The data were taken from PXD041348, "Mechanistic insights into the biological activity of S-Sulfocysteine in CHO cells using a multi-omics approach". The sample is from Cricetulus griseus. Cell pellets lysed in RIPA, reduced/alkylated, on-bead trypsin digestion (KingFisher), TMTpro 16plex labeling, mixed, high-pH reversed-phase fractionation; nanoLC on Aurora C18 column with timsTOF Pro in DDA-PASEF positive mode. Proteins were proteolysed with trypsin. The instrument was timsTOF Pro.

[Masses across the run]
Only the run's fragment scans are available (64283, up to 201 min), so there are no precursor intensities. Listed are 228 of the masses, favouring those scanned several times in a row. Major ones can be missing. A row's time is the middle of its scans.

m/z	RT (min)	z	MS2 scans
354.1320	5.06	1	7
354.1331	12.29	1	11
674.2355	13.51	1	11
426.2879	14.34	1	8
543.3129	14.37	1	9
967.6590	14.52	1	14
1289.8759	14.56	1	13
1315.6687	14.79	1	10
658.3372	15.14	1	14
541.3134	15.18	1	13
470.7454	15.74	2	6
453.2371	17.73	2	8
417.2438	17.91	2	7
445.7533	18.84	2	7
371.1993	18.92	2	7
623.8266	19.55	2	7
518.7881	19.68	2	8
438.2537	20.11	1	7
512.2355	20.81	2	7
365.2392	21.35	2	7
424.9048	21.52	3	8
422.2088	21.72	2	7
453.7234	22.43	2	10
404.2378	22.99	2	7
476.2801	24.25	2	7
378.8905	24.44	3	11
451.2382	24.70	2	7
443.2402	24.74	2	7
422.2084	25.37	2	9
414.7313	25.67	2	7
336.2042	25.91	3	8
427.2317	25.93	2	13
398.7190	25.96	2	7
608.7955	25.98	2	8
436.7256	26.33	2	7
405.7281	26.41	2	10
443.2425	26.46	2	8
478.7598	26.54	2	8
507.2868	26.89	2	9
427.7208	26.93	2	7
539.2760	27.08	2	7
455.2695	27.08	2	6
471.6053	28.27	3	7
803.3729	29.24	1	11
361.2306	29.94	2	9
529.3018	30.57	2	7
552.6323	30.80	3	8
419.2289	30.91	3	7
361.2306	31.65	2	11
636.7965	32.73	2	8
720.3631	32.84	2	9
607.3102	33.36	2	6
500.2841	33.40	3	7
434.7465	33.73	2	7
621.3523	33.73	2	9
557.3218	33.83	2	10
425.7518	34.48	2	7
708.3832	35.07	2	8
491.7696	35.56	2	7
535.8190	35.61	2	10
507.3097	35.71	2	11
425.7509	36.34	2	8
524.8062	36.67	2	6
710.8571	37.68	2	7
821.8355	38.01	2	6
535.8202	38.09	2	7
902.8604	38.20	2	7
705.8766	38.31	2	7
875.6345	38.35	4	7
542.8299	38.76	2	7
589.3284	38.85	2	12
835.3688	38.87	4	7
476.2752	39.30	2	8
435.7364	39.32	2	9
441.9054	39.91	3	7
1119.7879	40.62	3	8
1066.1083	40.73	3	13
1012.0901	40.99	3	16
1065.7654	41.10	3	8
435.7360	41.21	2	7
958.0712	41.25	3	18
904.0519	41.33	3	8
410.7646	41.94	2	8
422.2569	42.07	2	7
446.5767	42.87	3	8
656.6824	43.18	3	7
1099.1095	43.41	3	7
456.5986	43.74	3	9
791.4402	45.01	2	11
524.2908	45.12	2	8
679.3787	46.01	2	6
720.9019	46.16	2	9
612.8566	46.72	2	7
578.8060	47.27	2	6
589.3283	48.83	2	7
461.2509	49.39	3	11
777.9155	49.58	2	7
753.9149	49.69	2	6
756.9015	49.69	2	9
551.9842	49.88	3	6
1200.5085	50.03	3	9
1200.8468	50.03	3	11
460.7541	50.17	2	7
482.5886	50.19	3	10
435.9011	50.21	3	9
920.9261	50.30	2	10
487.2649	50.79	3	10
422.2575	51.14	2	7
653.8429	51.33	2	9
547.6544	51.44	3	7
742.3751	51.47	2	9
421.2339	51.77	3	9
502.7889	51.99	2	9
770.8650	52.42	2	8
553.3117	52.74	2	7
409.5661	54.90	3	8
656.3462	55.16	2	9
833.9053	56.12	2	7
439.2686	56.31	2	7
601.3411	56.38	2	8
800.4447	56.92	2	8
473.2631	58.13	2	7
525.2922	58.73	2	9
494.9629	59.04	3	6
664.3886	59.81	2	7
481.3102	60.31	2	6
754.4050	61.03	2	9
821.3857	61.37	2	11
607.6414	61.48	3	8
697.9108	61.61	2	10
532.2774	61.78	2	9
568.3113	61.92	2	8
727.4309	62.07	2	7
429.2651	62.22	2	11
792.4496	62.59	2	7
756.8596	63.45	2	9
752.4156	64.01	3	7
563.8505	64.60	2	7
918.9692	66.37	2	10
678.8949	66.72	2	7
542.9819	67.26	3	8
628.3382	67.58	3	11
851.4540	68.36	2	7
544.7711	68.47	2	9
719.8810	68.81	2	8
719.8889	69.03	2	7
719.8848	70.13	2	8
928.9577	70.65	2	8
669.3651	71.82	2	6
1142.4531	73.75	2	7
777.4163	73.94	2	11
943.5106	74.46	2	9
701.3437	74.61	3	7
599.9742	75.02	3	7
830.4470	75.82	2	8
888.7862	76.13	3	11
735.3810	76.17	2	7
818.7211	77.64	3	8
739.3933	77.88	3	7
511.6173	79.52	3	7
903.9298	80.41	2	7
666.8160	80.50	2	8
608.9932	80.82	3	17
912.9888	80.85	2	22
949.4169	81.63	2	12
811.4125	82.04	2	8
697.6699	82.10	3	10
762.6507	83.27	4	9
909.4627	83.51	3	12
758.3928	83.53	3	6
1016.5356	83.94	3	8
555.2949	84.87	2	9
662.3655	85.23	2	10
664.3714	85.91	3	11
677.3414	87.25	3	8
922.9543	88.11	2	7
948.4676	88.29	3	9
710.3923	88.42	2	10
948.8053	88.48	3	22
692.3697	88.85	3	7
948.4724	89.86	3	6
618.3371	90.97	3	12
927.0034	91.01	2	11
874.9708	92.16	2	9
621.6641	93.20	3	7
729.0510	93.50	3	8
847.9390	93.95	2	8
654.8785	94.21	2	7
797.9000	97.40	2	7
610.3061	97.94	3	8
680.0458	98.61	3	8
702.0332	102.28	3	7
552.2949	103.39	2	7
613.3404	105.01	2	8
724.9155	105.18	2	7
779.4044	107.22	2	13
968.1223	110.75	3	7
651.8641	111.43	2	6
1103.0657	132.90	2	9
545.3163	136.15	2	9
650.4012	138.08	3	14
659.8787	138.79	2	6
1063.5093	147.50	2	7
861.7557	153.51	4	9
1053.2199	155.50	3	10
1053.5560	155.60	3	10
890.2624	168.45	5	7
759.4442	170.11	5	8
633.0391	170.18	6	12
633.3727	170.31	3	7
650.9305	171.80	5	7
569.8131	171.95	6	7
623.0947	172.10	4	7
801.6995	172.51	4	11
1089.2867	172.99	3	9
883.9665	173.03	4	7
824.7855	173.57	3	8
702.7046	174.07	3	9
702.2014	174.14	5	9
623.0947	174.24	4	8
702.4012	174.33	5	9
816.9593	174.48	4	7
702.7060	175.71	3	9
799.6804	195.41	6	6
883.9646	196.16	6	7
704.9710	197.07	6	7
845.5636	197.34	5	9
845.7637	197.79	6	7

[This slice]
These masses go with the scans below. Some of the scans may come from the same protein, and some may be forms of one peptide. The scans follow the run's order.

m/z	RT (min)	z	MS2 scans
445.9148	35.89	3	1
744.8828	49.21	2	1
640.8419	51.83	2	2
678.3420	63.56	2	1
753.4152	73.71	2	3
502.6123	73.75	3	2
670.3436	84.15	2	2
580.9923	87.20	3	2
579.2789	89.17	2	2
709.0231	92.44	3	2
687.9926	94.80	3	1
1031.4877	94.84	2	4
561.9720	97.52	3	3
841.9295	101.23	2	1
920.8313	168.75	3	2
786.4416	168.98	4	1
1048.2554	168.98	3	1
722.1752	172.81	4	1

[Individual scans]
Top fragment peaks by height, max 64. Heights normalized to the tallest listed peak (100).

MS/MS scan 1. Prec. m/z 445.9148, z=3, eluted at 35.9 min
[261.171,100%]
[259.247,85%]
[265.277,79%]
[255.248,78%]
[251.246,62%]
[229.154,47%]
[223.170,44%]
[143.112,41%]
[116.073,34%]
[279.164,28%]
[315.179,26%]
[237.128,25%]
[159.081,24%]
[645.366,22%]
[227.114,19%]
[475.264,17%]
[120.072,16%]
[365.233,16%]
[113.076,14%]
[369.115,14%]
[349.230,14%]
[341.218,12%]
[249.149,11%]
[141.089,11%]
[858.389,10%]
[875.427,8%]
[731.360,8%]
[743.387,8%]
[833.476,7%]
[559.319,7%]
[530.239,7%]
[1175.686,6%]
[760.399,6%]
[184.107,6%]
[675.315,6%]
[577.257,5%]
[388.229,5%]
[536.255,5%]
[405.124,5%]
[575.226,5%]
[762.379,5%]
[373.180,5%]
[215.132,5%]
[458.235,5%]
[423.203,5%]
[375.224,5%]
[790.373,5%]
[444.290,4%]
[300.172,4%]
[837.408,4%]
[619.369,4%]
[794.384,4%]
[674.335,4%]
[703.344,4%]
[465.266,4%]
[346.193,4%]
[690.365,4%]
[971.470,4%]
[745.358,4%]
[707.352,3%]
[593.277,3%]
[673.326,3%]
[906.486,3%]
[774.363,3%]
Candidate: (tmtpro)-RDDGLSAAAR
Assignment confidence: 90%
Runners-up: none found
Source protein: Small EDRK-rich factor 2 (Serf2, A0A8C2LE53)
Peak annotations:
[261.171,100%] [?]
[259.247,85%] [?]
[265.277,79%] [?]
[255.248,78%] [?]
[251.246,62%] [?]
[229.154,47%] [?]
[223.170,44%] [?]
[143.112,41%] [?]
[116.073,34%] [?]
[279.164,28%] [?]
[315.179,26%] [?]
[237.128,25%] [?]
[159.081,24%] [?]
[645.366,22%] [y7]
[227.114,19%] [?]
[475.264,17%] [y5]
[120.072,16%] [?]
[365.233,16%] [?]
[113.076,14%] [?]
[369.115,14%] [?]
[349.230,14%] [?]
[341.218,12%] [?]
[249.149,11%] [?]
[141.089,11%] [?]
[858.389,10%] [y9-17]
[875.427,8%] [y9]
[731.360,8%] [b4-17]
[743.387,8%] [?]
[833.476,7%] [?]
[559.319,7%] [b2-17]
[530.239,7%] [?]
[1175.686,6%] [?]
[760.399,6%] [y8]
[184.107,6%] [?]
[675.315,6%] [?]
[577.257,5%] [?]
[388.229,5%] [y4]
[536.255,5%] [?]
[405.124,5%] [?]
[575.226,5%] [?]
[762.379,5%] [?]
[373.180,5%] [?]
[215.132,5%] [?]
[458.235,5%] [y5-17]
[423.203,5%] [?]
[375.224,5%] [?]
[790.373,5%] [?]
[444.290,4%] [?]
[300.172,4%] [y3-17]
[837.408,4%] [?]
[619.369,4%] [?]
[794.384,4%] [?]
[674.335,4%] [b3-17]
[703.344,4%] [?]
[465.266,4%] [?]
[346.193,4%] [b3^2]
[690.365,4%] [?]
[971.470,4%] [?]
[745.358,4%] [?]
[707.352,3%] [?]
[593.277,3%] [?]
[673.326,3%] [?]
[906.486,3%] [?]
[774.363,3%] [?]

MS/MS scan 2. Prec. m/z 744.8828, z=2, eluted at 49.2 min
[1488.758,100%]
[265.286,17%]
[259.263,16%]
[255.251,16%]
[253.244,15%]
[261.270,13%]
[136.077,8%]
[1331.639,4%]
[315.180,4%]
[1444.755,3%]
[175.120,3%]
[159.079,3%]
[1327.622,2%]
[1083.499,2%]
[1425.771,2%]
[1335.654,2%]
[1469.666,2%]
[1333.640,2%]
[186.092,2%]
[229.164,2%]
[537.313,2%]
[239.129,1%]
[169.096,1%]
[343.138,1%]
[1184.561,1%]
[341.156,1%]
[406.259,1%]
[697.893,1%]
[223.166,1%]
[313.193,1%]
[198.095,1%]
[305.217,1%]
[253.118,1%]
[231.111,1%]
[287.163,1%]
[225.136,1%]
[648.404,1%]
Candidate: (tmtpro)-TGNVTSEGTYR
Assignment confidence: 60%
Runners-up: none found
Source protein: Peroxisomal acyl-coenzyme A oxidase 3 (Acox3, A0A9J7EZI5), if the peptide is right
Peak annotations:
[1488.758,100%] [precursor]
[265.286,17%] [?]
[259.263,16%] [?]
[255.251,16%] [?]
[253.244,15%] [?]
[261.270,13%] [?]
[136.077,8%] [Imm-Y]
[1331.639,4%] [?]
[315.180,4%] [?]
[1444.755,3%] [?]
[175.120,3%] [y1]
[159.079,3%] [?]
[1327.622,2%] [?]
[1083.499,2%] [y10]
[1425.771,2%] [?]
[1335.654,2%] [?]
[1469.666,2%] [?]
[1333.640,2%] [?]
[186.092,2%] [?]
[229.164,2%] [?]
[537.313,2%] [?]
[239.129,1%] [?]
[169.096,1%] [?]
[343.138,1%] [?]
[1184.561,1%] [?]
[341.156,1%] [?]
[406.259,1%] [b1]
[697.893,1%] [?]
[223.166,1%] [?]
[313.193,1%] [?]
[198.095,1%] [?]
[305.217,1%] [whole tag]
[253.118,1%] [?]
[231.111,1%] [?]
[287.163,1%] [?]
[225.136,1%] [?]
[648.404,1%] [?]

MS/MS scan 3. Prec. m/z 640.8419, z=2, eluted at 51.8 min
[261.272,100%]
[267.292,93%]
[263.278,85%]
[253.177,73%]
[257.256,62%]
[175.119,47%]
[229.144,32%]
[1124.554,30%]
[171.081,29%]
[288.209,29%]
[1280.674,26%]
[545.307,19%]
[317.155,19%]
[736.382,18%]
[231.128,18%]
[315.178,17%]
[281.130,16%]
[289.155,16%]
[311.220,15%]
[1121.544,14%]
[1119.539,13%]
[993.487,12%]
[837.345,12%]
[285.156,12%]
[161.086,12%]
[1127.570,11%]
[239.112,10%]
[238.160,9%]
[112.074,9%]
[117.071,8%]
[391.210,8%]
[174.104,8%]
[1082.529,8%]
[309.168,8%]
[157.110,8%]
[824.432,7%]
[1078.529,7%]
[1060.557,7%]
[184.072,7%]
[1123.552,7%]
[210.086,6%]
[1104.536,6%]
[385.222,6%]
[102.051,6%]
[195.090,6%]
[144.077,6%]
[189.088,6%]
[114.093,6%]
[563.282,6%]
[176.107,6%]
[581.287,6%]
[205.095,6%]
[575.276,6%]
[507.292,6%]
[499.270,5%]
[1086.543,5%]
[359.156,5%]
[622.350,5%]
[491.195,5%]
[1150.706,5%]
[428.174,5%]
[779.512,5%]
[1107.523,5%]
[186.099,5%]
Candidate: (tmtpro)-GSTADAADLR
Assignment confidence: 90%
Runners-up: none found
Source protein: Serine/threonine-protein phosphatase 6 regulatory ankyrin repeat subunit C isoform X2 (Ankrd52, A0A9J7J7H1)
Peak annotations:
[261.272,100%] [?]
[267.292,93%] [?]
[263.278,85%] [?]
[253.177,73%] [?]
[257.256,62%] [?]
[175.119,47%] [y1]
[229.144,32%] [?]
[1124.554,30%] [?]
[171.081,29%] [?]
[288.209,29%] [?]
[1280.674,26%] [precursor]
[545.307,19%] [y5]
[317.155,19%] [?]
[736.382,18%] [b5]
[231.128,18%] [?]
[315.178,17%] [?]
[281.130,16%] [?]
[289.155,16%] [?]
[311.220,15%] [?]
[1121.544,14%] [?]
[1119.539,13%] [?]
[993.487,12%] [b8]
[837.345,12%] [?]
[285.156,12%] [?]
[161.086,12%] [?]
[1127.570,11%] [?]
[239.112,10%] [?]
[238.160,9%] [?]
[112.074,9%] [?]
[117.071,8%] [?]
[391.210,8%] [?]
[174.104,8%] [?]
[1082.529,8%] [?]
[309.168,8%] [?]
[157.110,8%] [y1-18]
[824.432,7%] [?]
[1078.529,7%] [?]
[1060.557,7%] [?]
[184.072,7%] [?]
[1123.552,7%] [?]
[210.086,6%] [?]
[1104.536,6%] [?]
[385.222,6%] [y3-18]
[102.051,6%] [?]
[195.090,6%] [?]
[144.077,6%] [?]
[189.088,6%] [?]
[114.093,6%] [?]
[563.282,6%] [?]
[176.107,6%] [?]
[581.287,6%] [?]
[205.095,6%] [?]
[575.276,6%] [?]
[507.292,6%] [?]
[499.270,5%] [?]
[1086.543,5%] [?]
[359.156,5%] [?]
[622.350,5%] [?]
[491.195,5%] [?]
[1150.706,5%] [?]
[428.174,5%] [?]
[779.512,5%] [?]
[1107.523,5%] [?]
[186.099,5%] [?]

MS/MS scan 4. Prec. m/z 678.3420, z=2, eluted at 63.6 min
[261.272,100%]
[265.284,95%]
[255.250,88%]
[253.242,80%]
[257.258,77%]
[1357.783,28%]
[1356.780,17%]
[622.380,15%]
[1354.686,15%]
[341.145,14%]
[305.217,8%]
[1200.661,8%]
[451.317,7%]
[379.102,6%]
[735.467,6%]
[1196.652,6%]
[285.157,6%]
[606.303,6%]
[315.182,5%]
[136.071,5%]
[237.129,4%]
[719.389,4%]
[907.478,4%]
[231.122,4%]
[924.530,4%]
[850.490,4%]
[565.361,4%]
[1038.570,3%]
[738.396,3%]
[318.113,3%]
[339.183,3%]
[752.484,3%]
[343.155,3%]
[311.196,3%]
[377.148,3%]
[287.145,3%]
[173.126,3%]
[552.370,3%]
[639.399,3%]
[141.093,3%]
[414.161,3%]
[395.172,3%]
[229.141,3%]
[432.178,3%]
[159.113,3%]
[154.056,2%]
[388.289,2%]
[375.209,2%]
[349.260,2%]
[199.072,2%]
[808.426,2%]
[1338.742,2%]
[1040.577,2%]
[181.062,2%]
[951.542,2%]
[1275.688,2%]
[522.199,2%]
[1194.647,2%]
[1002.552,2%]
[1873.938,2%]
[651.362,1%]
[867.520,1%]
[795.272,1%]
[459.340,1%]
Candidate: (ac)-M(ox)QSTDLGNK(tmtpro)
Assignment confidence: 90%
Runners-up: none found
Source protein: TBC1 domain family member 31 (LOC103158824, A0A9J7K1R5)
Peak annotations:
[261.272,100%] [?]
[265.284,95%] [?]
[255.250,88%] [?]
[253.242,80%] [?]
[257.258,77%] [?]
[1357.783,28%] [?]
[1356.780,17%] [?]
[622.380,15%] [y3]
[1354.686,15%] [?]
[341.145,14%] [b3-64]
[305.217,8%] [?]
[1200.661,8%] [?]
[451.317,7%] [y1]
[379.102,6%] [?]
[735.467,6%] [y4]
[1196.652,6%] [?]
[285.157,6%] [?]
[606.303,6%] [?]
[315.182,5%] [?]
[136.071,5%] [?]
[237.129,4%] [?]
[719.389,4%] [?]
[907.478,4%] [?]
[231.122,4%] [?]
[924.530,4%] [?]
[850.490,4%] [y5]
[565.361,4%] [y2]
[1038.570,3%] [y7]
[738.396,3%] [?]
[318.113,3%] [b2]
[339.183,3%] [?]
[752.484,3%] [?]
[343.155,3%] [?]
[311.196,3%] [?]
[377.148,3%] [a3]
[287.145,3%] [?]
[173.126,3%] [?]
[552.370,3%] [?]
[639.399,3%] [?]
[141.093,3%] [?]
[414.161,3%] [?]
[395.172,3%] [?]
[229.141,3%] [?]
[432.178,3%] [?]
[159.113,3%] [?]
[154.056,2%] [?]
[388.289,2%] [?]
[375.209,2%] [?]
[349.260,2%] [?]
[199.072,2%] [?]
[808.426,2%] [?]
[1338.742,2%] [?]
[1040.577,2%] [?]
[181.062,2%] [?]
[951.542,2%] [y6]
[1275.688,2%] [?]
[522.199,2%] [?]
[1194.647,2%] [?]
[1002.552,2%] [?]
[1873.938,2%] [?]
[651.362,1%] [?]
[867.520,1%] [?]
[795.272,1%] [?]
[459.340,1%] [?]

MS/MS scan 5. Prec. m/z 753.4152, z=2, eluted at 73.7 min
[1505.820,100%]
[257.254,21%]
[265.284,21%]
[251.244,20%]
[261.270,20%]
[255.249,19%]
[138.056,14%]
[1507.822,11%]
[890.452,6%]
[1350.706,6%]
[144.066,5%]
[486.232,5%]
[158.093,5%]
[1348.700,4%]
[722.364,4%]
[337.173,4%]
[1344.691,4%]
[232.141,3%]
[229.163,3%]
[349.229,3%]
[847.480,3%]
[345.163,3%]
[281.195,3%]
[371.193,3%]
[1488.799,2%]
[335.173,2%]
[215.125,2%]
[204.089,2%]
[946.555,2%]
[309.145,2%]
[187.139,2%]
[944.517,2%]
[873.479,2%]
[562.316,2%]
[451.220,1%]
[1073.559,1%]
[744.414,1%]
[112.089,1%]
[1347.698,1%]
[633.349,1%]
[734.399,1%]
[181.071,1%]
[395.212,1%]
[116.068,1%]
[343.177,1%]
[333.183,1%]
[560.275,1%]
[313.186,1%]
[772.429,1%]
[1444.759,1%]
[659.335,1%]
Candidate: (tmtpro)-QEATLVVGGDGR
Assignment confidence: 90%
Runners-up: none found
Source protein: Phosphoglucomutase-1 (Pgm1, A0A8C2N9R4)
Peak annotations:
[1505.820,100%] [precursor]
[257.254,21%] [?]
[265.284,21%] [?]
[251.244,20%] [?]
[261.270,20%] [?]
[255.249,19%] [?]
[138.056,14%] [?]
[1507.822,11%] [?]
[890.452,6%] [?]
[1350.706,6%] [?]
[144.066,5%] [?]
[486.232,5%] [?]
[158.093,5%] [y1-17]
[1348.700,4%] [?]
[722.364,4%] [?]
[337.173,4%] [?]
[1344.691,4%] [?]
[232.141,3%] [y2]
[229.163,3%] [?]
[349.229,3%] [?]
[847.480,3%] [b5]
[345.163,3%] [?]
[281.195,3%] [?]
[371.193,3%] [?]
[1488.799,2%] [?]
[335.173,2%] [?]
[215.125,2%] [?]
[204.089,2%] [?]
[946.555,2%] [b6]
[309.145,2%] [?]
[187.139,2%] [?]
[944.517,2%] [y10]
[873.479,2%] [y9]
[562.316,2%] [b2]
[451.220,1%] [?]
[1073.559,1%] [y11]
[744.414,1%] [precursor-18^2]
[112.089,1%] [?]
[1347.698,1%] [?]
[633.349,1%] [b3]
[734.399,1%] [b4]
[181.071,1%] [?]
[395.212,1%] [?]
[116.068,1%] [?]
[343.177,1%] [?]
[333.183,1%] [?]
[560.275,1%] [y6]
[313.186,1%] [?]
[772.429,1%] [y8]
[1444.759,1%] [?]
[659.335,1%] [y7]

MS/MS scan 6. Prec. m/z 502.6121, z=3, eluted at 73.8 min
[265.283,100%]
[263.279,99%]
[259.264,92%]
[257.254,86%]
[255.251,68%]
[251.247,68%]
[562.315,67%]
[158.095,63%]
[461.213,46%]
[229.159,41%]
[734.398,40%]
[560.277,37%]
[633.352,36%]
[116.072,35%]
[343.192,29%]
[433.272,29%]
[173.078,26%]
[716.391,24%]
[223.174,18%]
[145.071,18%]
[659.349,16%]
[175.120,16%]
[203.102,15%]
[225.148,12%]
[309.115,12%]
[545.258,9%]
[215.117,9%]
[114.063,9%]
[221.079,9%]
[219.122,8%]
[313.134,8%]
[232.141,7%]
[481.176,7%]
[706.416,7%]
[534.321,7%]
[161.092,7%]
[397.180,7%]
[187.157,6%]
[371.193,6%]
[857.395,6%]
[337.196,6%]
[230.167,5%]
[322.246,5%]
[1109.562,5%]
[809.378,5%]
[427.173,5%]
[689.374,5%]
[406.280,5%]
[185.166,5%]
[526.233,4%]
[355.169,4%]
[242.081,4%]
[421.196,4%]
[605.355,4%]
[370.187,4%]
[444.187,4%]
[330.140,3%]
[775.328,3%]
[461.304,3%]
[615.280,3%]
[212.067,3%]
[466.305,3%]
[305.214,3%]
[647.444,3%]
The same neutral mass as scan 5, at another charge and at about the same time. Shared peaks include scan 5's b2, b3, b4, y2, y6 and y7.
Candidate: (tmtpro)-QEATLVVGGDGR
Assignment confidence: 99%
Runners-up: none found
Source protein: Phosphoglucomutase-1 (Pgm1, A0A8C2N9R4)
Peak annotations:
[265.283,100%] [?]
[263.279,99%] [?]
[259.264,92%] [?]
[257.254,86%] [?]
[255.251,68%] [?]
[251.247,68%] [?]
[562.315,67%] [b2]
[158.095,63%] [y1-17]
[461.213,46%] [y5]
[229.159,41%] [?]
[734.398,40%] [b4]
[560.277,37%] [y6]
[633.352,36%] [b3]
[116.072,35%] [?]
[343.192,29%] [?]
[433.272,29%] [b1]
[173.078,26%] [?]
[716.391,24%] [b4-18]
[223.174,18%] [?]
[145.071,18%] [?]
[659.349,16%] [y7]
[175.120,16%] [y1]
[203.102,15%] [?]
[225.148,12%] [?]
[309.115,12%] [?]
[545.258,9%] [?]
[215.117,9%] [y2-17]
[114.063,9%] [?]
[221.079,9%] [?]
[219.122,8%] [?]
[313.134,8%] [?]
[232.141,7%] [y2]
[481.176,7%] [?]
[706.416,7%] [?]
[534.321,7%] [a2]
[161.092,7%] [?]
[397.180,7%] [?]
[187.157,6%] [?]
[371.193,6%] [?]
[857.395,6%] [?]
[337.196,6%] [?]
[230.167,5%] [?]
[322.246,5%] [?]
[1109.562,5%] [?]
[809.378,5%] [?]
[427.173,5%] [?]
[689.374,5%] [?]
[406.280,5%] [?]
[185.166,5%] [?]
[526.233,4%] [?]
[355.169,4%] [?]
[242.081,4%] [?]
[421.196,4%] [?]
[605.355,4%] [a3]
[370.187,4%] [?]
[444.187,4%] [y5-17]
[330.140,3%] [y3-17]
[775.328,3%] [?]
[461.304,3%] [?]
[615.280,3%] [?]
[212.067,3%] [?]
[466.305,3%] [?]
[305.214,3%] [whole tag]
[647.444,3%] [?]

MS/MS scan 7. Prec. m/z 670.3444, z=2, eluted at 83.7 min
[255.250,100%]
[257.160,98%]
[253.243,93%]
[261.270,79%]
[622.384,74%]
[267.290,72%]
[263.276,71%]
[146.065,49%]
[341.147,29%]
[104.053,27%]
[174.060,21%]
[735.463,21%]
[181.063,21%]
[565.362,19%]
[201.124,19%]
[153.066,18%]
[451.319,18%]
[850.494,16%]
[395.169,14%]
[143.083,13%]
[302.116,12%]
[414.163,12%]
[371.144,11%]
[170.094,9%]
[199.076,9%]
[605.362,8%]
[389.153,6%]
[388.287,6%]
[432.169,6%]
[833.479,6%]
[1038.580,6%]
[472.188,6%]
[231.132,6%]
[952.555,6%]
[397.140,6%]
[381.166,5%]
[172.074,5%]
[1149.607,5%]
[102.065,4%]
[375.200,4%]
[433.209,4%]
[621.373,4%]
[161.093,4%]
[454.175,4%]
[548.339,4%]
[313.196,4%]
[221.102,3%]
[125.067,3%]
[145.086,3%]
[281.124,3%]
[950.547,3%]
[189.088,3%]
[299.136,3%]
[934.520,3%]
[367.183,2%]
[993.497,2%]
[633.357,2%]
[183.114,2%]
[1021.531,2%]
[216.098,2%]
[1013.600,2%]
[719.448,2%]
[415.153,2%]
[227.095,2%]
Relative to scan 4, the neutral mass is about 16.00 Da lighter. The peaks in common include scan 4's y1, y2, y3, y4, y5 and y7. Shifted by that mass: scan 4's b2 to 302.116.
Candidate: (ac)-MQSTDLGNK(tmtpro)
Assignment confidence: 99%
Runners-up: none found
Source protein: TBC1 domain family member 31 (LOC103158824, A0A9J7K1R5)
Peak annotations:
[255.250,100%] [?]
[257.160,98%] [?]
[253.243,93%] [?]
[261.270,79%] [?]
[622.384,74%] [y3]
[267.290,72%] [?]
[263.276,71%] [?]
[146.065,49%] [a1]
[341.147,29%] [?]
[104.053,27%] [Imm-M]
[174.060,21%] [b1]
[735.463,21%] [y4]
[181.063,21%] [?]
[565.362,19%] [y2]
[201.124,19%] [?]
[153.066,18%] [?]
[451.319,18%] [y1]
[850.494,16%] [y5]
[395.169,14%] [?]
[143.083,13%] [?]
[302.116,12%] [b2]
[414.163,12%] [?]
[371.144,11%] [?]
[170.094,9%] [?]
[199.076,9%] [?]
[605.362,8%] [y3-17]
[389.153,6%] [b3]
[388.287,6%] [?]
[432.169,6%] [QSTD internal]
[833.479,6%] [?]
[1038.580,6%] [y7]
[472.188,6%] [b4-18]
[231.132,6%] [?]
[952.555,6%] [?]
[397.140,6%] [?]
[381.166,5%] [?]
[172.074,5%] [?]
[1149.607,5%] [y8-17]
[102.065,4%] [?]
[375.200,4%] [?]
[433.209,4%] [?]
[621.373,4%] [?]
[161.093,4%] [?]
[454.175,4%] [?]
[548.339,4%] [y2-17]
[313.196,4%] [?]
[221.102,3%] [?]
[125.067,3%] [?]
[145.086,3%] [?]
[281.124,3%] [?]
[950.547,3%] [?]
[189.088,3%] [?]
[299.136,3%] [?]
[934.520,3%] [y6-17]
[367.183,2%] [?]
[993.497,2%] [?]
[633.357,2%] [?]
[183.114,2%] [?]
[1021.531,2%] [?]
[216.098,2%] [?]
[1013.600,2%] [?]
[719.448,2%] [?]
[415.153,2%] [?]
[227.095,2%] [?]

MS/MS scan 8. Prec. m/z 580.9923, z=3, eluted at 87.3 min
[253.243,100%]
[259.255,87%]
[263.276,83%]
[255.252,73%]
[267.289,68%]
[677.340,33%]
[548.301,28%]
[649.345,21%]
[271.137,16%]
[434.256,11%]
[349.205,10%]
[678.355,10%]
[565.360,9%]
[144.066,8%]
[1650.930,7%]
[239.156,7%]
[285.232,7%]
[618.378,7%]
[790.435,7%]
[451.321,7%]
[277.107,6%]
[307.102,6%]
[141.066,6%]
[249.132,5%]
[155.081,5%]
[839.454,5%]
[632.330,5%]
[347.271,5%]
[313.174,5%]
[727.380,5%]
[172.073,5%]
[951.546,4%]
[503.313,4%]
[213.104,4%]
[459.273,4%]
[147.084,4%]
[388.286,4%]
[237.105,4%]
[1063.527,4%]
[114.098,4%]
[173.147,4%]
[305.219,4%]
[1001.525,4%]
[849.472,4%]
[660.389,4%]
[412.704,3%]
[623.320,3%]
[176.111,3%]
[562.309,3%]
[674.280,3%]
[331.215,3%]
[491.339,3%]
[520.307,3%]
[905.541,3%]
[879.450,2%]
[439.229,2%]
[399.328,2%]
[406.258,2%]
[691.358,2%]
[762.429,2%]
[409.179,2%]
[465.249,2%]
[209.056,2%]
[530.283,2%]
Candidate: (tmtpro)-ENELSEGLNK(tmtpro)
Assignment confidence: 99%
Runners-up: none found
Source protein: TBC1 domain family member 31 (LOC103158824, A0A9J7K1R5)
Peak annotations:
[253.243,100%] [?]
[259.255,87%] [?]
[263.276,83%] [?]
[255.252,73%] [?]
[267.289,68%] [?]
[677.340,33%] [b3]
[548.301,28%] [b2]
[649.345,21%] [a3]
[271.137,16%] [?]
[434.256,11%] [b1]
[349.205,10%] [?]
[678.355,10%] [?]
[565.360,9%] [y2]
[144.066,8%] [?]
[1650.930,7%] [?]
[239.156,7%] [?]
[285.232,7%] [?]
[618.378,7%] [?]
[790.435,7%] [b4]
[451.321,7%] [y1]
[277.107,6%] [?]
[307.102,6%] [?]
[141.066,6%] [?]
[249.132,5%] [?]
[155.081,5%] [?]
[839.454,5%] [?]
[632.330,5%] [?]
[347.271,5%] [?]
[313.174,5%] [?]
[727.380,5%] [?]
[172.073,5%] [?]
[951.546,4%] [y6]
[503.313,4%] [?]
[213.104,4%] [?]
[459.273,4%] [?]
[147.084,4%] [?]
[388.286,4%] [?]
[237.105,4%] [?]
[1063.527,4%] [b7]
[114.098,4%] [?]
[173.147,4%] [?]
[305.219,4%] [?]
[1001.525,4%] [?]
[849.472,4%] [?]
[660.389,4%] [?]
[412.704,3%] [?]
[623.320,3%] [?]
[176.111,3%] [?]
[562.309,3%] [?]
[674.280,3%] [?]
[331.215,3%] [y3-17^2]
[491.339,3%] [?]
[520.307,3%] [a2]
[905.541,3%] [?]
[879.450,2%] [?]
[439.229,2%] [?]
[399.328,2%] [?]
[406.258,2%] [a1]
[691.358,2%] [?]
[762.429,2%] [a4]
[409.179,2%] [?]
[465.249,2%] [?]
[209.056,2%] [?]
[530.283,2%] [b2-18]

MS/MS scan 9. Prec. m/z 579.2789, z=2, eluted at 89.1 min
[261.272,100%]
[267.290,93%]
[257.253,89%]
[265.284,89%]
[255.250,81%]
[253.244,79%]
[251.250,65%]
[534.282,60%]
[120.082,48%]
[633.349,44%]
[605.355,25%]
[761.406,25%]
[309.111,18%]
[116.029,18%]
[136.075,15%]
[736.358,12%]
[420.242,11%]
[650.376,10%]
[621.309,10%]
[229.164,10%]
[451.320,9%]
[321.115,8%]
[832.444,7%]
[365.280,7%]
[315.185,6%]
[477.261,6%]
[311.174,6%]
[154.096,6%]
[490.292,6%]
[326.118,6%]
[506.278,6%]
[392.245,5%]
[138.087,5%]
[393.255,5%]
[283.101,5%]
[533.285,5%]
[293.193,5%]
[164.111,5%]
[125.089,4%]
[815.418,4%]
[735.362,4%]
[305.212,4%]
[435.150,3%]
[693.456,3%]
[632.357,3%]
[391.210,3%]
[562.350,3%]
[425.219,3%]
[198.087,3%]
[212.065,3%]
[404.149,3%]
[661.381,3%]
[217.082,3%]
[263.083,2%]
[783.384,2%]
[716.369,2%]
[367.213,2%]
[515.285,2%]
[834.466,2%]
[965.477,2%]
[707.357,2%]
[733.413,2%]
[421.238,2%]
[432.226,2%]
Candidate: (tmtpro)-DGGVQAC(cam)F
Assignment confidence: 98%
Runners-up: none found
Source protein: Guanine nucleotide-binding protein G(i) subunit alpha-3 (GNAI3, Q60397)
Peak annotations:
[261.272,100%] [?]
[267.290,93%] [?]
[257.253,89%] [?]
[265.284,89%] [?]
[255.250,81%] [?]
[253.244,79%] [?]
[251.250,65%] [?]
[534.282,60%] [b3]
[120.082,48%] [Imm-F]
[633.349,44%] [b4]
[605.355,25%] [a4]
[761.406,25%] [b5]
[309.111,18%] [?]
[116.029,18%] [?]
[136.075,15%] [?]
[736.358,12%] [?]
[420.242,11%] [b1]
[650.376,10%] [?]
[621.309,10%] [?]
[229.164,10%] [?]
[451.320,9%] [?]
[321.115,8%] [?]
[832.444,7%] [b6]
[365.280,7%] [?]
[315.185,6%] [?]
[477.261,6%] [b2]
[311.174,6%] [?]
[154.096,6%] [?]
[490.292,6%] [?]
[326.118,6%] [y2]
[506.278,6%] [?]
[392.245,5%] [a1]
[138.087,5%] [?]
[393.255,5%] [?]
[283.101,5%] [?]
[533.285,5%] [?]
[293.193,5%] [?]
[164.111,5%] [?]
[125.089,4%] [?]
[815.418,4%] [b6-17]
[735.362,4%] [?]
[305.212,4%] [whole tag]
[435.150,3%] [?]
[693.456,3%] [?]
[632.357,3%] [?]
[391.210,3%] [?]
[562.350,3%] [?]
[425.219,3%] [?]
[198.087,3%] [?]
[212.065,3%] [?]
[404.149,3%] [?]
[661.381,3%] [?]
[217.082,3%] [?]
[263.083,2%] [?]
[783.384,2%] [?]
[716.369,2%] [?]
[367.213,2%] [?]
[515.285,2%] [?]
[834.466,2%] [?]
[965.477,2%] [?]
[707.357,2%] [?]
[733.413,2%] [a5]
[421.238,2%] [?]
[432.226,2%] [?]

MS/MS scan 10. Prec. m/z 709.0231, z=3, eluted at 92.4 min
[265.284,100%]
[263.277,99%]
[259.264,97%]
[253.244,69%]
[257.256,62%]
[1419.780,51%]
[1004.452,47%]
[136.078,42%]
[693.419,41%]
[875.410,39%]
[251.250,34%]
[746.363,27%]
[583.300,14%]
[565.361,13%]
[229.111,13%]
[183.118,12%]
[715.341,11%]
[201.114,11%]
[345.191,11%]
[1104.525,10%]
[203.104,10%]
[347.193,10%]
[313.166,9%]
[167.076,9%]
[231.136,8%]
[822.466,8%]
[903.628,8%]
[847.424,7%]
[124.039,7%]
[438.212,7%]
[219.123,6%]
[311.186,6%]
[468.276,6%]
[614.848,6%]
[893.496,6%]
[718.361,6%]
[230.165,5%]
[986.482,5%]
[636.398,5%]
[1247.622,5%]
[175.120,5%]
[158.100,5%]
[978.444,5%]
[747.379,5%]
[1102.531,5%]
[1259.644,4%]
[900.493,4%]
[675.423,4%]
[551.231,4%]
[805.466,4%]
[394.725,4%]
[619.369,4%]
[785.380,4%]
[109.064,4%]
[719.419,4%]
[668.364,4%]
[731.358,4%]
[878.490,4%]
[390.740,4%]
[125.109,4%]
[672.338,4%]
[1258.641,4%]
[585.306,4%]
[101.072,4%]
Candidate: (tmtpro)-YDYEEVEAEGANK(tmtpro)
Assignment confidence: 99%
Runners-up: none found
Source protein: Phosphoglucomutase-1 (Pgm1, A0A8C2N9R4)
Peak annotations:
[265.284,100%] [?]
[263.277,99%] [?]
[259.264,97%] [?]
[253.244,69%] [?]
[257.256,62%] [?]
[1419.780,51%] [?]
[1004.452,47%] [b5]
[136.078,42%] [Imm-Y]
[693.419,41%] [y4]
[875.410,39%] [b4]
[251.250,34%] [?]
[746.363,27%] [b3]
[583.300,14%] [b2]
[565.361,13%] [y2]
[229.111,13%] [?]
[183.118,12%] [?]
[715.341,11%] [?]
[201.114,11%] [?]
[345.191,11%] [?]
[1104.525,10%] [?]
[203.104,10%] [?]
[347.193,10%] [?]
[313.166,9%] [?]
[167.076,9%] [?]
[231.136,8%] [?]
[822.466,8%] [y5]
[903.628,8%] [?]
[847.424,7%] [?]
[124.039,7%] [?]
[438.212,7%] [?]
[219.123,6%] [?]
[311.186,6%] [?]
[468.276,6%] [b1]
[614.848,6%] [?]
[893.496,6%] [y6]
[718.361,6%] [a3]
[230.165,5%] [?]
[986.482,5%] [?]
[636.398,5%] [y3]
[1247.622,5%] [?]
[175.120,5%] [?]
[158.100,5%] [?]
[978.444,5%] [?]
[747.379,5%] [?]
[1102.531,5%] [?]
[1259.644,4%] [?]
[900.493,4%] [?]
[675.423,4%] [?]
[551.231,4%] [?]
[805.466,4%] [?]
[394.725,4%] [?]
[619.369,4%] [y3-17]
[785.380,4%] [?]
[109.064,4%] [?]
[719.419,4%] [?]
[668.364,4%] [?]
[731.358,4%] [?]
[878.490,4%] [?]
[390.740,4%] [?]
[125.109,4%] [?]
[672.338,4%] [?]
[1258.641,4%] [?]
[585.306,4%] [?]
[101.072,4%] [?]

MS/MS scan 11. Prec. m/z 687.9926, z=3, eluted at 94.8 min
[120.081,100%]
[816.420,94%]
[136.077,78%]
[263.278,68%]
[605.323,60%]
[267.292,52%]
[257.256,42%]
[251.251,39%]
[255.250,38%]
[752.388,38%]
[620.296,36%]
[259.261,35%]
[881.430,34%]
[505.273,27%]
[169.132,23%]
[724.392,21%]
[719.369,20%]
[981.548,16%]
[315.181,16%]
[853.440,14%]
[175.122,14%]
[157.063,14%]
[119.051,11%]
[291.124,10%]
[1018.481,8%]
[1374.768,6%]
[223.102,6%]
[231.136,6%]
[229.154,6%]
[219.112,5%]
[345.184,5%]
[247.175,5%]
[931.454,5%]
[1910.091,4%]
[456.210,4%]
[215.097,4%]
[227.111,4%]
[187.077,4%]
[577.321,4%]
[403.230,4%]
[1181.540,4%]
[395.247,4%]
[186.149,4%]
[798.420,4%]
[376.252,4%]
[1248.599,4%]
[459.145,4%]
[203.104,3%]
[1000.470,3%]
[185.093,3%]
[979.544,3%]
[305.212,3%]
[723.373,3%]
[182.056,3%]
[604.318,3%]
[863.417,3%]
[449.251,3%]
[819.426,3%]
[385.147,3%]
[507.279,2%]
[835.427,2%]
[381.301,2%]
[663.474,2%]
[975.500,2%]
Candidate: (tmtpro)-ADNFEYSDPVDGSVSR
Assignment confidence: 99%
Runners-up: none found
Source protein: Phosphoglucomutase-1 (Pgm1, A0A8C2N9R4)
Peak annotations:
[120.081,100%] [Imm-F]
[816.420,94%] [y8]
[136.077,78%] [Imm-Y]
[263.278,68%] [?]
[605.323,60%] [b3]
[267.292,52%] [?]
[257.256,42%] [?]
[251.251,39%] [?]
[255.250,38%] [?]
[752.388,38%] [b4]
[620.296,36%] [y6]
[259.261,35%] [?]
[881.430,34%] [b5]
[505.273,27%] [y5]
[169.132,23%] [?]
[724.392,21%] [a4]
[719.369,20%] [y7]
[981.548,16%] [?]
[315.181,16%] [?]
[853.440,14%] [a5]
[175.122,14%] [y1]
[157.063,14%] [?]
[119.051,11%] [?]
[291.124,10%] [?]
[1018.481,8%] [y10]
[1374.768,6%] [?]
[223.102,6%] [?]
[231.136,6%] [?]
[229.154,6%] [?]
[219.112,5%] [?]
[345.184,5%] [?]
[247.175,5%] [?]
[931.454,5%] [y9]
[1910.091,4%] [?]
[456.210,4%] [PVDGS internal]
[215.097,4%] [?]
[227.111,4%] [?]
[187.077,4%] [?]
[577.321,4%] [a3]
[403.230,4%] [?]
[1181.540,4%] [y11]
[395.247,4%] [?]
[186.149,4%] [?]
[798.420,4%] [y8-18]
[376.252,4%] [b1]
[1248.599,4%] [?]
[459.145,4%] [?]
[203.104,3%] [?]
[1000.470,3%] [y10-18]
[185.093,3%] [?]
[979.544,3%] [?]
[305.212,3%] [whole tag]
[723.373,3%] [?]
[182.056,3%] [?]
[604.318,3%] [?]
[863.417,3%] [b5-18]
[449.251,3%] [?]
[819.426,3%] [?]
[385.147,3%] [?]
[507.279,2%] [?]
[835.427,2%] [?]
[381.301,2%] [?]
[663.474,2%] [?]
[975.500,2%] [?]

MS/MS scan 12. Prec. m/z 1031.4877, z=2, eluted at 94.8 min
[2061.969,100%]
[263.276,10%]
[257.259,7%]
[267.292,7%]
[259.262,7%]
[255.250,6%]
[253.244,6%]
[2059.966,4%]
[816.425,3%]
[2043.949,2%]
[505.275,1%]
Candidate: (tmtpro)-ADNFEYSDPVDGSVSR
Assignment confidence: 60%
Runners-up: none found
Source protein: Phosphoglucomutase-1 (Pgm1, A0A8C2N9R4), if the peptide is right
Peak annotations:
[2061.969,100%] [precursor]
[263.276,10%] [?]
[257.259,7%] [?]
[267.292,7%] [?]
[259.262,7%] [?]
[255.250,6%] [?]
[253.244,6%] [?]
[2059.966,4%] [?]
[816.425,3%] [y8]
[2043.949,2%] [?]
[505.275,1%] [y5]

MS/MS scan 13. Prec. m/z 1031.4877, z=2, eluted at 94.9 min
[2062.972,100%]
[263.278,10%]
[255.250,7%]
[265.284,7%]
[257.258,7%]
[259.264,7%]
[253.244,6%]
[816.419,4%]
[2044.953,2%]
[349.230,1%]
Candidate: (tmtpro)-ADNFEYSDPVDGSVSR
Assignment confidence: 60%
Runners-up: none found
Source protein: Phosphoglucomutase-1 (Pgm1, A0A8C2N9R4), if the peptide is right
Peak annotations:
[2062.972,100%] [?]
[263.278,10%] [?]
[255.250,7%] [?]
[265.284,7%] [?]
[257.258,7%] [?]
[259.264,7%] [?]
[253.244,6%] [?]
[816.419,4%] [y8]
[2044.953,2%] [?]
[349.230,1%] [?]

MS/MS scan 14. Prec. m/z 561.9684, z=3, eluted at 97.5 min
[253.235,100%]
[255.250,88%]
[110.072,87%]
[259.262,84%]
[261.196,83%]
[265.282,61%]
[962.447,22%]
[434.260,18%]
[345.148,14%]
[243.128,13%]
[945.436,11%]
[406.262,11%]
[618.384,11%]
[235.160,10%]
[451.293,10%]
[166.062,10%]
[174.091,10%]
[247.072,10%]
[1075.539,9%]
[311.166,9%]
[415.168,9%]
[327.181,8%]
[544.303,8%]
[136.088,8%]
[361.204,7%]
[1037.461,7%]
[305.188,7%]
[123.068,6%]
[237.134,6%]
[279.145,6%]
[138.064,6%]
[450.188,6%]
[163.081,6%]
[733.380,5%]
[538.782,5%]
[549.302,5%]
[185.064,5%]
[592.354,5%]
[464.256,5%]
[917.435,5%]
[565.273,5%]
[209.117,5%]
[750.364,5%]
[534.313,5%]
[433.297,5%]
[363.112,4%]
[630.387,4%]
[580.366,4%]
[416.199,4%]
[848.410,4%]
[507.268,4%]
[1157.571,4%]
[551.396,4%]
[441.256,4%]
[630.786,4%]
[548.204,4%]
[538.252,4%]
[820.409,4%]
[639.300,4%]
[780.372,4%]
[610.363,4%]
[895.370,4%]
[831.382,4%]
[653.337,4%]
Candidate: no confident match

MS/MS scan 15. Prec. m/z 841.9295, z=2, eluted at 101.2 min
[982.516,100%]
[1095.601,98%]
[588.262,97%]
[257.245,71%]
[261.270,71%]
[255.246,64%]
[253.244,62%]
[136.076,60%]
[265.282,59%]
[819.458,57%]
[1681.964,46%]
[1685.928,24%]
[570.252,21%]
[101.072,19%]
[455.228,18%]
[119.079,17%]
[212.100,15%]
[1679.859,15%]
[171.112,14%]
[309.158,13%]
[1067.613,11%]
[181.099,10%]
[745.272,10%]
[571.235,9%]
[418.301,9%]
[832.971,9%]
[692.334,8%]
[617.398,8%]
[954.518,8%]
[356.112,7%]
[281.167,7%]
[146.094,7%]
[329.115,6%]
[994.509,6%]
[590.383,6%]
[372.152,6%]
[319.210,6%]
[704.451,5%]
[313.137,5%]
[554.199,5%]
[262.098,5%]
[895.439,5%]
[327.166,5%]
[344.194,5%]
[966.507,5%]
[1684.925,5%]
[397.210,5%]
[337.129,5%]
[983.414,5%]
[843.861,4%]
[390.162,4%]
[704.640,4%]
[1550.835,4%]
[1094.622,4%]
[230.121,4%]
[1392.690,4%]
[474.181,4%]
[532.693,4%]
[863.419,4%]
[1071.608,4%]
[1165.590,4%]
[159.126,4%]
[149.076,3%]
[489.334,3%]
Candidate: (tmtpro)-IAQSDYIPTQQD
Assignment confidence: 99%
Runners-up: none found
Source protein: a variant or close relative of Guanine nucleotide-binding protein G(i) subunit alpha-3 (GNAI3, Q60397)
Peak annotations:
[982.516,100%] [b6]
[1095.601,98%] [b7]
[588.262,97%] [y5]
[257.245,71%] [?]
[261.270,71%] [?]
[255.246,64%] [?]
[253.244,62%] [?]
[136.076,60%] [Imm-Y]
[265.282,59%] [?]
[819.458,57%] [b5]
[1681.964,46%] [?]
[1685.928,24%] [?]
[570.252,21%] [y5-18]
[101.072,19%] [Imm-Q]
[455.228,18%] [PTQQ internal]
[119.079,17%] [?]
[212.100,15%] [?]
[1679.859,15%] [?]
[171.112,14%] [?]
[309.158,13%] [PTQ-18 internal]
[1067.613,11%] [a7]
[181.099,10%] [?]
[745.272,10%] [?]
[571.235,9%] [y5-17]
[418.301,9%] [b1]
[832.971,9%] [?]
[692.334,8%] [?]
[617.398,8%] [b3]
[954.518,8%] [a6]
[356.112,7%] [?]
[281.167,7%] [?]
[146.094,7%] [?]
[329.115,6%] [?]
[994.509,6%] [?]
[590.383,6%] [?]
[372.152,6%] [y3-18]
[319.210,6%] [?]
[704.451,5%] [?]
[313.137,5%] [?]
[554.199,5%] [?]
[262.098,5%] [?]
[895.439,5%] [?]
[327.166,5%] [PTQ internal]
[344.194,5%] [?]
[966.507,5%] [?]
[1684.925,5%] [?]
[397.210,5%] [?]
[337.129,5%] [?]
[983.414,5%] [?]
[843.861,4%] [?]
[390.162,4%] [y3]
[704.640,4%] [?]
[1550.835,4%] [?]
[1094.622,4%] [?]
[230.121,4%] [?]
[1392.690,4%] [?]
[474.181,4%] [y4-17]
[532.693,4%] [?]
[863.419,4%] [?]
[1071.608,4%] [?]
[1165.590,4%] [?]
[159.126,4%] [?]
[149.076,3%] [?]
[489.334,3%] [b2]

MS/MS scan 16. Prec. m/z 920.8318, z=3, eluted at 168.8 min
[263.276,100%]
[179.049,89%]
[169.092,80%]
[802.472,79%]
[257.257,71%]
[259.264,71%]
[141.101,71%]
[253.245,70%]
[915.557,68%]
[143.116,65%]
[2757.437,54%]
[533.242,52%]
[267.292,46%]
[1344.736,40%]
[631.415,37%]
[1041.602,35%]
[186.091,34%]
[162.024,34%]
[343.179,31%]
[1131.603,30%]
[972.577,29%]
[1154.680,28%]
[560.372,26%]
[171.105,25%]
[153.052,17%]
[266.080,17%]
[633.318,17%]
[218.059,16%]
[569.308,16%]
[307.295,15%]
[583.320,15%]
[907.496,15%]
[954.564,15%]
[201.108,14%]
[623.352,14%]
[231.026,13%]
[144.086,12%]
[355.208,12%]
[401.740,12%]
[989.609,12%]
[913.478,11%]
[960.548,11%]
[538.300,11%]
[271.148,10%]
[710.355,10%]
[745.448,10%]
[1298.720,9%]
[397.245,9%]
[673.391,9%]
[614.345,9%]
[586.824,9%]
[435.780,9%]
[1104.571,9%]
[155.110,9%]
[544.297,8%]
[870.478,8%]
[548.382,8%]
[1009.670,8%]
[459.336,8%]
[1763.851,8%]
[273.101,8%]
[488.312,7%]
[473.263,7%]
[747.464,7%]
Candidate: (tmtpro)-IAAANGIGC(cam)LVIGQNGILSTPAVSC(cam)
Assignment confidence: 90%
Runners-up: none found
Source protein: Phosphoglucomutase-1 (Pgm1, A0A8C2N9R4)
Peak annotations:
[263.276,100%] [?]
[179.049,89%] [y1]
[169.092,80%] [?]
[802.472,79%] [b6]
[257.257,71%] [?]
[259.264,71%] [?]
[141.101,71%] [?]
[253.245,70%] [?]
[915.557,68%] [b7]
[143.116,65%] [?]
[2757.437,54%] [?]
[533.242,52%] [y5]
[267.292,46%] [?]
[1344.736,40%] [?]
[631.415,37%] [b4]
[1041.602,35%] [?]
[186.091,34%] [?]
[162.024,34%] [?]
[343.179,31%] [?]
[1131.603,30%] [?]
[972.577,29%] [b8]
[1154.680,28%] [?]
[560.372,26%] [b3]
[171.105,25%] [?]
[153.052,17%] [?]
[266.080,17%] [y2]
[633.318,17%] [?]
[218.059,16%] [?]
[569.308,16%] [?]
[307.295,15%] [?]
[583.320,15%] [?]
[907.496,15%] [?]
[954.564,15%] [b8-18]
[201.108,14%] [?]
[623.352,14%] [?]
[231.026,13%] [?]
[144.086,12%] [?]
[355.208,12%] [?]
[401.740,12%] [?]
[989.609,12%] [?]
[913.478,11%] [?]
[960.548,11%] [?]
[538.300,11%] [?]
[271.148,10%] [?]
[710.355,10%] [?]
[745.448,10%] [b5]
[1298.720,9%] [?]
[397.245,9%] [?]
[673.391,9%] [?]
[614.345,9%] [?]
[586.824,9%] [?]
[435.780,9%] [?]
[1104.571,9%] [?]
[155.110,9%] [?]
[544.297,8%] [?]
[870.478,8%] [?]
[548.382,8%] [?]
[1009.670,8%] [?]
[459.336,8%] [?]
[1763.851,8%] [?]
[273.101,8%] [?]
[488.312,7%] [?]
[473.263,7%] [?]
[747.464,7%] [?]

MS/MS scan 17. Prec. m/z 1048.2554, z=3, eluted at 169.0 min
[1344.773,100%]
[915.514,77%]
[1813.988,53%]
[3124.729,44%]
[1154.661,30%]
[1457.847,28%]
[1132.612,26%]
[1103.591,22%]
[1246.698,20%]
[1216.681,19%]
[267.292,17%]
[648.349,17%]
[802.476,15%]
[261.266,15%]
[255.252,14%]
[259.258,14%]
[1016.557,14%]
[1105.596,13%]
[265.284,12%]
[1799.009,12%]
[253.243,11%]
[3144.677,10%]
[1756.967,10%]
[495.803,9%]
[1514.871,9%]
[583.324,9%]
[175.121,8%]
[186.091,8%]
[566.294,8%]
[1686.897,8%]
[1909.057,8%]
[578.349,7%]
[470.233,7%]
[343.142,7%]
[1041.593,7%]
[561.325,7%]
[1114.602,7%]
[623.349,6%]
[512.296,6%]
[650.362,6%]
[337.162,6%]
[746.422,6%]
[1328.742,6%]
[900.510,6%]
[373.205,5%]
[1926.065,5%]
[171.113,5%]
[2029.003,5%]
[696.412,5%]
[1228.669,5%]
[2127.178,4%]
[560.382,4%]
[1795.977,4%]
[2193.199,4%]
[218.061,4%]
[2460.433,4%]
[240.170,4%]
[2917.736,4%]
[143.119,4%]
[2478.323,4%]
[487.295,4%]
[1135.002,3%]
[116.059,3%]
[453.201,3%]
Compared with scan 16, the neutral mass is about 382.27 Da heavier. Shared peaks include scan 16's b3 and b6. Shifted by that mass: scan 16's y1 to 561.325 (y4 here), y2 to 648.349 (y5 here), y5 to 915.514 (y8 here).
Candidate: (tmtpro)-IAAANGIGC(cam)LVIGQNGILSTPAVSC(cam)IIR
Assignment confidence: 99%
Runners-up: none found
Source protein: Phosphoglucomutase-1 (Pgm1, A0A8C2N9R4)
Peak annotations:
[1344.773,100%] [b11]
[915.514,77%] [y8]
[1813.988,53%] [b16]
[3124.729,44%] [?]
[1154.661,30%] [?]
[1457.847,28%] [b12]
[1132.612,26%] [b9]
[1103.591,22%] [y10]
[1246.698,20%] [?]
[1216.681,19%] [y11]
[267.292,17%] [?]
[648.349,17%] [y5]
[802.476,15%] [b6]
[261.266,15%] [?]
[255.252,14%] [?]
[259.258,14%] [?]
[1016.557,14%] [y9]
[1105.596,13%] [y21-18^2]
[265.284,12%] [?]
[1799.009,12%] [y17]
[253.243,11%] [?]
[3144.677,10%] [?]
[1756.967,10%] [b15]
[495.803,9%] [?]
[1514.871,9%] [b13]
[583.324,9%] [?]
[175.121,8%] [y1]
[186.091,8%] [?]
[566.294,8%] [?]
[1686.897,8%] [?]
[1909.057,8%] [b17-18]
[578.349,7%] [?]
[470.233,7%] [?]
[343.142,7%] [?]
[1041.593,7%] [?]
[561.325,7%] [y4]
[1114.602,7%] [y21^2]
[623.349,6%] [?]
[512.296,6%] [?]
[650.362,6%] [?]
[337.162,6%] [?]
[746.422,6%] [?]
[1328.742,6%] [?]
[900.510,6%] [?]
[373.205,5%] [?]
[1926.065,5%] [?]
[171.113,5%] [GI internal]
[2029.003,5%] [?]
[696.412,5%] [?]
[1228.669,5%] [b10-17]
[2127.178,4%] [b19]
[560.382,4%] [b3]
[1795.977,4%] [b16-18]
[2193.199,4%] [?]
[218.061,4%] [GC(cam) internal]
[2460.433,4%] [?]
[240.170,4%] [?]
[2917.736,4%] [?]
[143.119,4%] [GI-28 internal]
[2478.323,4%] [b23-17]
[487.295,4%] [?]
[1135.002,3%] [?]
[116.059,3%] [?]
[453.201,3%] [?]

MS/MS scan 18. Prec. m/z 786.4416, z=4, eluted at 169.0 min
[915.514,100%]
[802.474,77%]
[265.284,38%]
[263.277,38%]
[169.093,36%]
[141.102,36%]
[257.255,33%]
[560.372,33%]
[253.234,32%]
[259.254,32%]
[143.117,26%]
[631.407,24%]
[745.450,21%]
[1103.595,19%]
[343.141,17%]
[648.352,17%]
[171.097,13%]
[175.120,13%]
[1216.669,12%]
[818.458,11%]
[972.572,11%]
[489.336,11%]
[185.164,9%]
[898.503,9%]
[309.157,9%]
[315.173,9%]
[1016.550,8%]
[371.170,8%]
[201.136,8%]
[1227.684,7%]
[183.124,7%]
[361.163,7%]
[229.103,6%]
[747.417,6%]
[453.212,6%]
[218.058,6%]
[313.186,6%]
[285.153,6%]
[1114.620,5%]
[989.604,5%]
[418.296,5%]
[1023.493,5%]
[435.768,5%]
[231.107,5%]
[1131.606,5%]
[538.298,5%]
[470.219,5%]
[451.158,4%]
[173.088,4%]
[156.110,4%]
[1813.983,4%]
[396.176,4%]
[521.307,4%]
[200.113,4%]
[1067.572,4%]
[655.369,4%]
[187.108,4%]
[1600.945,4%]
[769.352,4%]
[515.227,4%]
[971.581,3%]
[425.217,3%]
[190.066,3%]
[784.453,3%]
The same neutral mass as scan 17, in a different charge state and at about the same time. Shared peaks include scan 17's b16, y1, y5, y8, y9, y10, y11 and y21^2.
Candidate: (tmtpro)-IAAANGIGC(cam)LVIGQNGILSTPAVSC(cam)IIR
Assignment confidence: 99%
Runners-up: none found
Source protein: Phosphoglucomutase-1 (Pgm1, A0A8C2N9R4)
Peak annotations:
[915.514,100%] [y8]
[802.474,77%] [b6]
[265.284,38%] [?]
[263.277,38%] [?]
[169.093,36%] [?]
[141.102,36%] [?]
[257.255,33%] [?]
[560.372,33%] [b3]
[253.234,32%] [?]
[259.254,32%] [?]
[143.117,26%] [?]
[631.407,24%] [b4]
[745.450,21%] [b5]
[1103.595,19%] [y10]
[343.141,17%] [?]
[648.352,17%] [y5]
[171.097,13%] [?]
[175.120,13%] [y1]
[1216.669,12%] [y11]
[818.458,11%] [y7]
[972.572,11%] [b8]
[489.336,11%] [b2]
[185.164,9%] [?]
[898.503,9%] [?]
[309.157,9%] [?]
[315.173,9%] [?]
[1016.550,8%] [y9]
[371.170,8%] [?]
[201.136,8%] [?]
[1227.684,7%] [b10-18]
[183.124,7%] [?]
[361.163,7%] [?]
[229.103,6%] [?]
[747.417,6%] [y6]
[453.212,6%] [?]
[218.058,6%] [GC(cam) internal]
[313.186,6%] [?]
[285.153,6%] [NGI internal]
[1114.620,5%] [y21^2]
[989.604,5%] [?]
[418.296,5%] [b1]
[1023.493,5%] [?]
[435.768,5%] [?]
[231.107,5%] [?]
[1131.606,5%] [?]
[538.298,5%] [?]
[470.219,5%] [?]
[451.158,4%] [?]
[173.088,4%] [?]
[156.110,4%] [?]
[1813.983,4%] [b16]
[396.176,4%] [?]
[521.307,4%] [?]
[200.113,4%] [?]
[1067.572,4%] [?]
[655.369,4%] [?]
[187.108,4%] [VS internal]
[1600.945,4%] [?]
[769.352,4%] [?]
[515.227,4%] [PAVSC(cam) internal]
[971.581,3%] [?]
[425.217,3%] [?]
[190.066,3%] [GC(cam)-28 internal]
[784.453,3%] [b6-18]

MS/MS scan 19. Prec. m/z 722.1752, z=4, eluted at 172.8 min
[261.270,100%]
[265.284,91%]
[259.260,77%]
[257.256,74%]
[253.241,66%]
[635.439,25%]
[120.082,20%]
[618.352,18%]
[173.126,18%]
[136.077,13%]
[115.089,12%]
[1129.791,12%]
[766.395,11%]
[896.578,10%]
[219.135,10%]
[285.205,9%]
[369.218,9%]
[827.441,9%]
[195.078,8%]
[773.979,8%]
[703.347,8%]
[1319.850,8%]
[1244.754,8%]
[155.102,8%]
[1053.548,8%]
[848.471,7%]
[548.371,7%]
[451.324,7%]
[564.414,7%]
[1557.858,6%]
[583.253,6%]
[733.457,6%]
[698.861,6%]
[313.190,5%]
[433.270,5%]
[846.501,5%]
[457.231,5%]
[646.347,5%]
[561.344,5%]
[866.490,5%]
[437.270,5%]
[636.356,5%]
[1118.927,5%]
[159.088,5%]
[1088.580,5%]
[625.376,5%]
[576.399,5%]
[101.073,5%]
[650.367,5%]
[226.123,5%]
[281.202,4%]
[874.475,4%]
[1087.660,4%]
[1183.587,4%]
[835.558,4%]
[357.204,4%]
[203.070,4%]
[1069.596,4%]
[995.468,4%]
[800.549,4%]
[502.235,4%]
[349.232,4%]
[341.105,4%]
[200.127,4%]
Candidate: (tmtpro)-GAANINQDPQVMLAPLISIALK(tmtpro)
Assignment confidence: 90%
Runners-up: none found
Source protein: Phosphoglucomutase-1 (Pgm1, A0A8C2N9R4)
Peak annotations:
[261.270,100%] [?]
[265.284,91%] [?]
[259.260,77%] [?]
[257.256,74%] [?]
[253.241,66%] [?]
[635.439,25%] [y3]
[120.082,20%] [?]
[618.352,18%] [b4]
[173.126,18%] [?]
[136.077,13%] [?]
[115.089,12%] [?]
[1129.791,12%] [?]
[766.395,11%] [?]
[896.578,10%] [?]
[219.135,10%] [?]
[285.205,9%] [?]
[369.218,9%] [?]
[827.441,9%] [?]
[195.078,8%] [?]
[773.979,8%] [?]
[703.347,8%] [?]
[1319.850,8%] [?]
[1244.754,8%] [?]
[155.102,8%] [?]
[1053.548,8%] [?]
[848.471,7%] [?]
[548.371,7%] [?]
[451.324,7%] [y1]
[564.414,7%] [y2]
[1557.858,6%] [?]
[583.253,6%] [?]
[733.457,6%] [?]
[698.861,6%] [?]
[313.190,5%] [?]
[433.270,5%] [b2]
[846.501,5%] [?]
[457.231,5%] [?]
[646.347,5%] [?]
[561.344,5%] [?]
[866.490,5%] [?]
[437.270,5%] [?]
[636.356,5%] [?]
[1118.927,5%] [?]
[159.088,5%] [?]
[1088.580,5%] [b8]
[625.376,5%] [?]
[576.399,5%] [?]
[101.073,5%] [?]
[650.367,5%] [?]
[226.123,5%] [?]
[281.202,4%] [?]
[874.475,4%] [?]
[1087.660,4%] [?]
[1183.587,4%] [?]
[835.558,4%] [y5]
[357.204,4%] [?]
[203.070,4%] [?]
[1069.596,4%] [y17-17^2]
[995.468,4%] [?]
[800.549,4%] [?]
[502.235,4%] [?]
[349.232,4%] [?]
[341.105,4%] [?]
[200.127,4%] [?]

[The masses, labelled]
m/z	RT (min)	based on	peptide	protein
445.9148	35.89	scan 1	(tmtpro)-RDDGLSAAAR	Serf2
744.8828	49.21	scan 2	(tmtpro)-TGNVTSEGTYR (uncertain)	Acox3, if the peptide is right
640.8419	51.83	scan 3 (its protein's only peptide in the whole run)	(tmtpro)-GSTADAADLR	Ankrd52 (rests on one peptide)
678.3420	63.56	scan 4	(ac)-M(ox)QSTDLGNK(tmtpro)	TBC1 domain family member 31 (A0A9J7K1R5)
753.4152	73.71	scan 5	(tmtpro)-QEATLVVGGDGR	Pgm1
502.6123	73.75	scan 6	(tmtpro)-QEATLVVGGDGR	Pgm1
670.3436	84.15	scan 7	(ac)-MQSTDLGNK(tmtpro)	TBC1 domain family member 31 (A0A9J7K1R5)
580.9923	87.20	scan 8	(tmtpro)-ENELSEGLNK(tmtpro)	TBC1 domain family member 31 (A0A9J7K1R5)
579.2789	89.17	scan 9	(tmtpro)-DGGVQAC(cam)F	GNAI3
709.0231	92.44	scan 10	(tmtpro)-YDYEEVEAEGANK(tmtpro)	Pgm1
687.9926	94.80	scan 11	(tmtpro)-ADNFEYSDPVDGSVSR	Pgm1
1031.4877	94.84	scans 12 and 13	(tmtpro)-ADNFEYSDPVDGSVSR (uncertain)	Pgm1, if the peptide is right
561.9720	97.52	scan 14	unassigned	-
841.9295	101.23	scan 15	(tmtpro)-IAQSDYIPTQQD	a variant or close relative of GNAI3
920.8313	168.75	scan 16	(tmtpro)-IAAANGIGC(cam)LVIGQNGILSTPAVSC(cam)	Pgm1
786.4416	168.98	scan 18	(tmtpro)-IAAANGIGC(cam)LVIGQNGILSTPAVSC(cam)IIR	Pgm1
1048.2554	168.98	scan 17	(tmtpro)-IAAANGIGC(cam)LVIGQNGILSTPAVSC(cam)IIR	Pgm1
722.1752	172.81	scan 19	(tmtpro)-GAANINQDPQVMLAPLISIALK(tmtpro)	Pgm1

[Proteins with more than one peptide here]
- Scans 4, 7 and 8: 2 peptides of TBC1 domain family member 31 (LOC103158824, A0A9J7K1R5). These scans cover residues 1-9 and 403-412 of its 1068 residues.
- Scans 5, 6, 10, 11, 16, 17, 18 and 19: 6 peptides of Phosphoglucomutase-1 (Pgm1, A0A8C2N9R4). These scans cover residues 53-64, 77-104, 428-440, 471-486 and 524-545 of its 562 residues. Scans 12 and 13 may belong here too.
- Scans 9 and 15: 2 peptides of Guanine nucleotide-binding protein G(i) subunit alpha-3 (GNAI3, Q60397) or of its close relatives.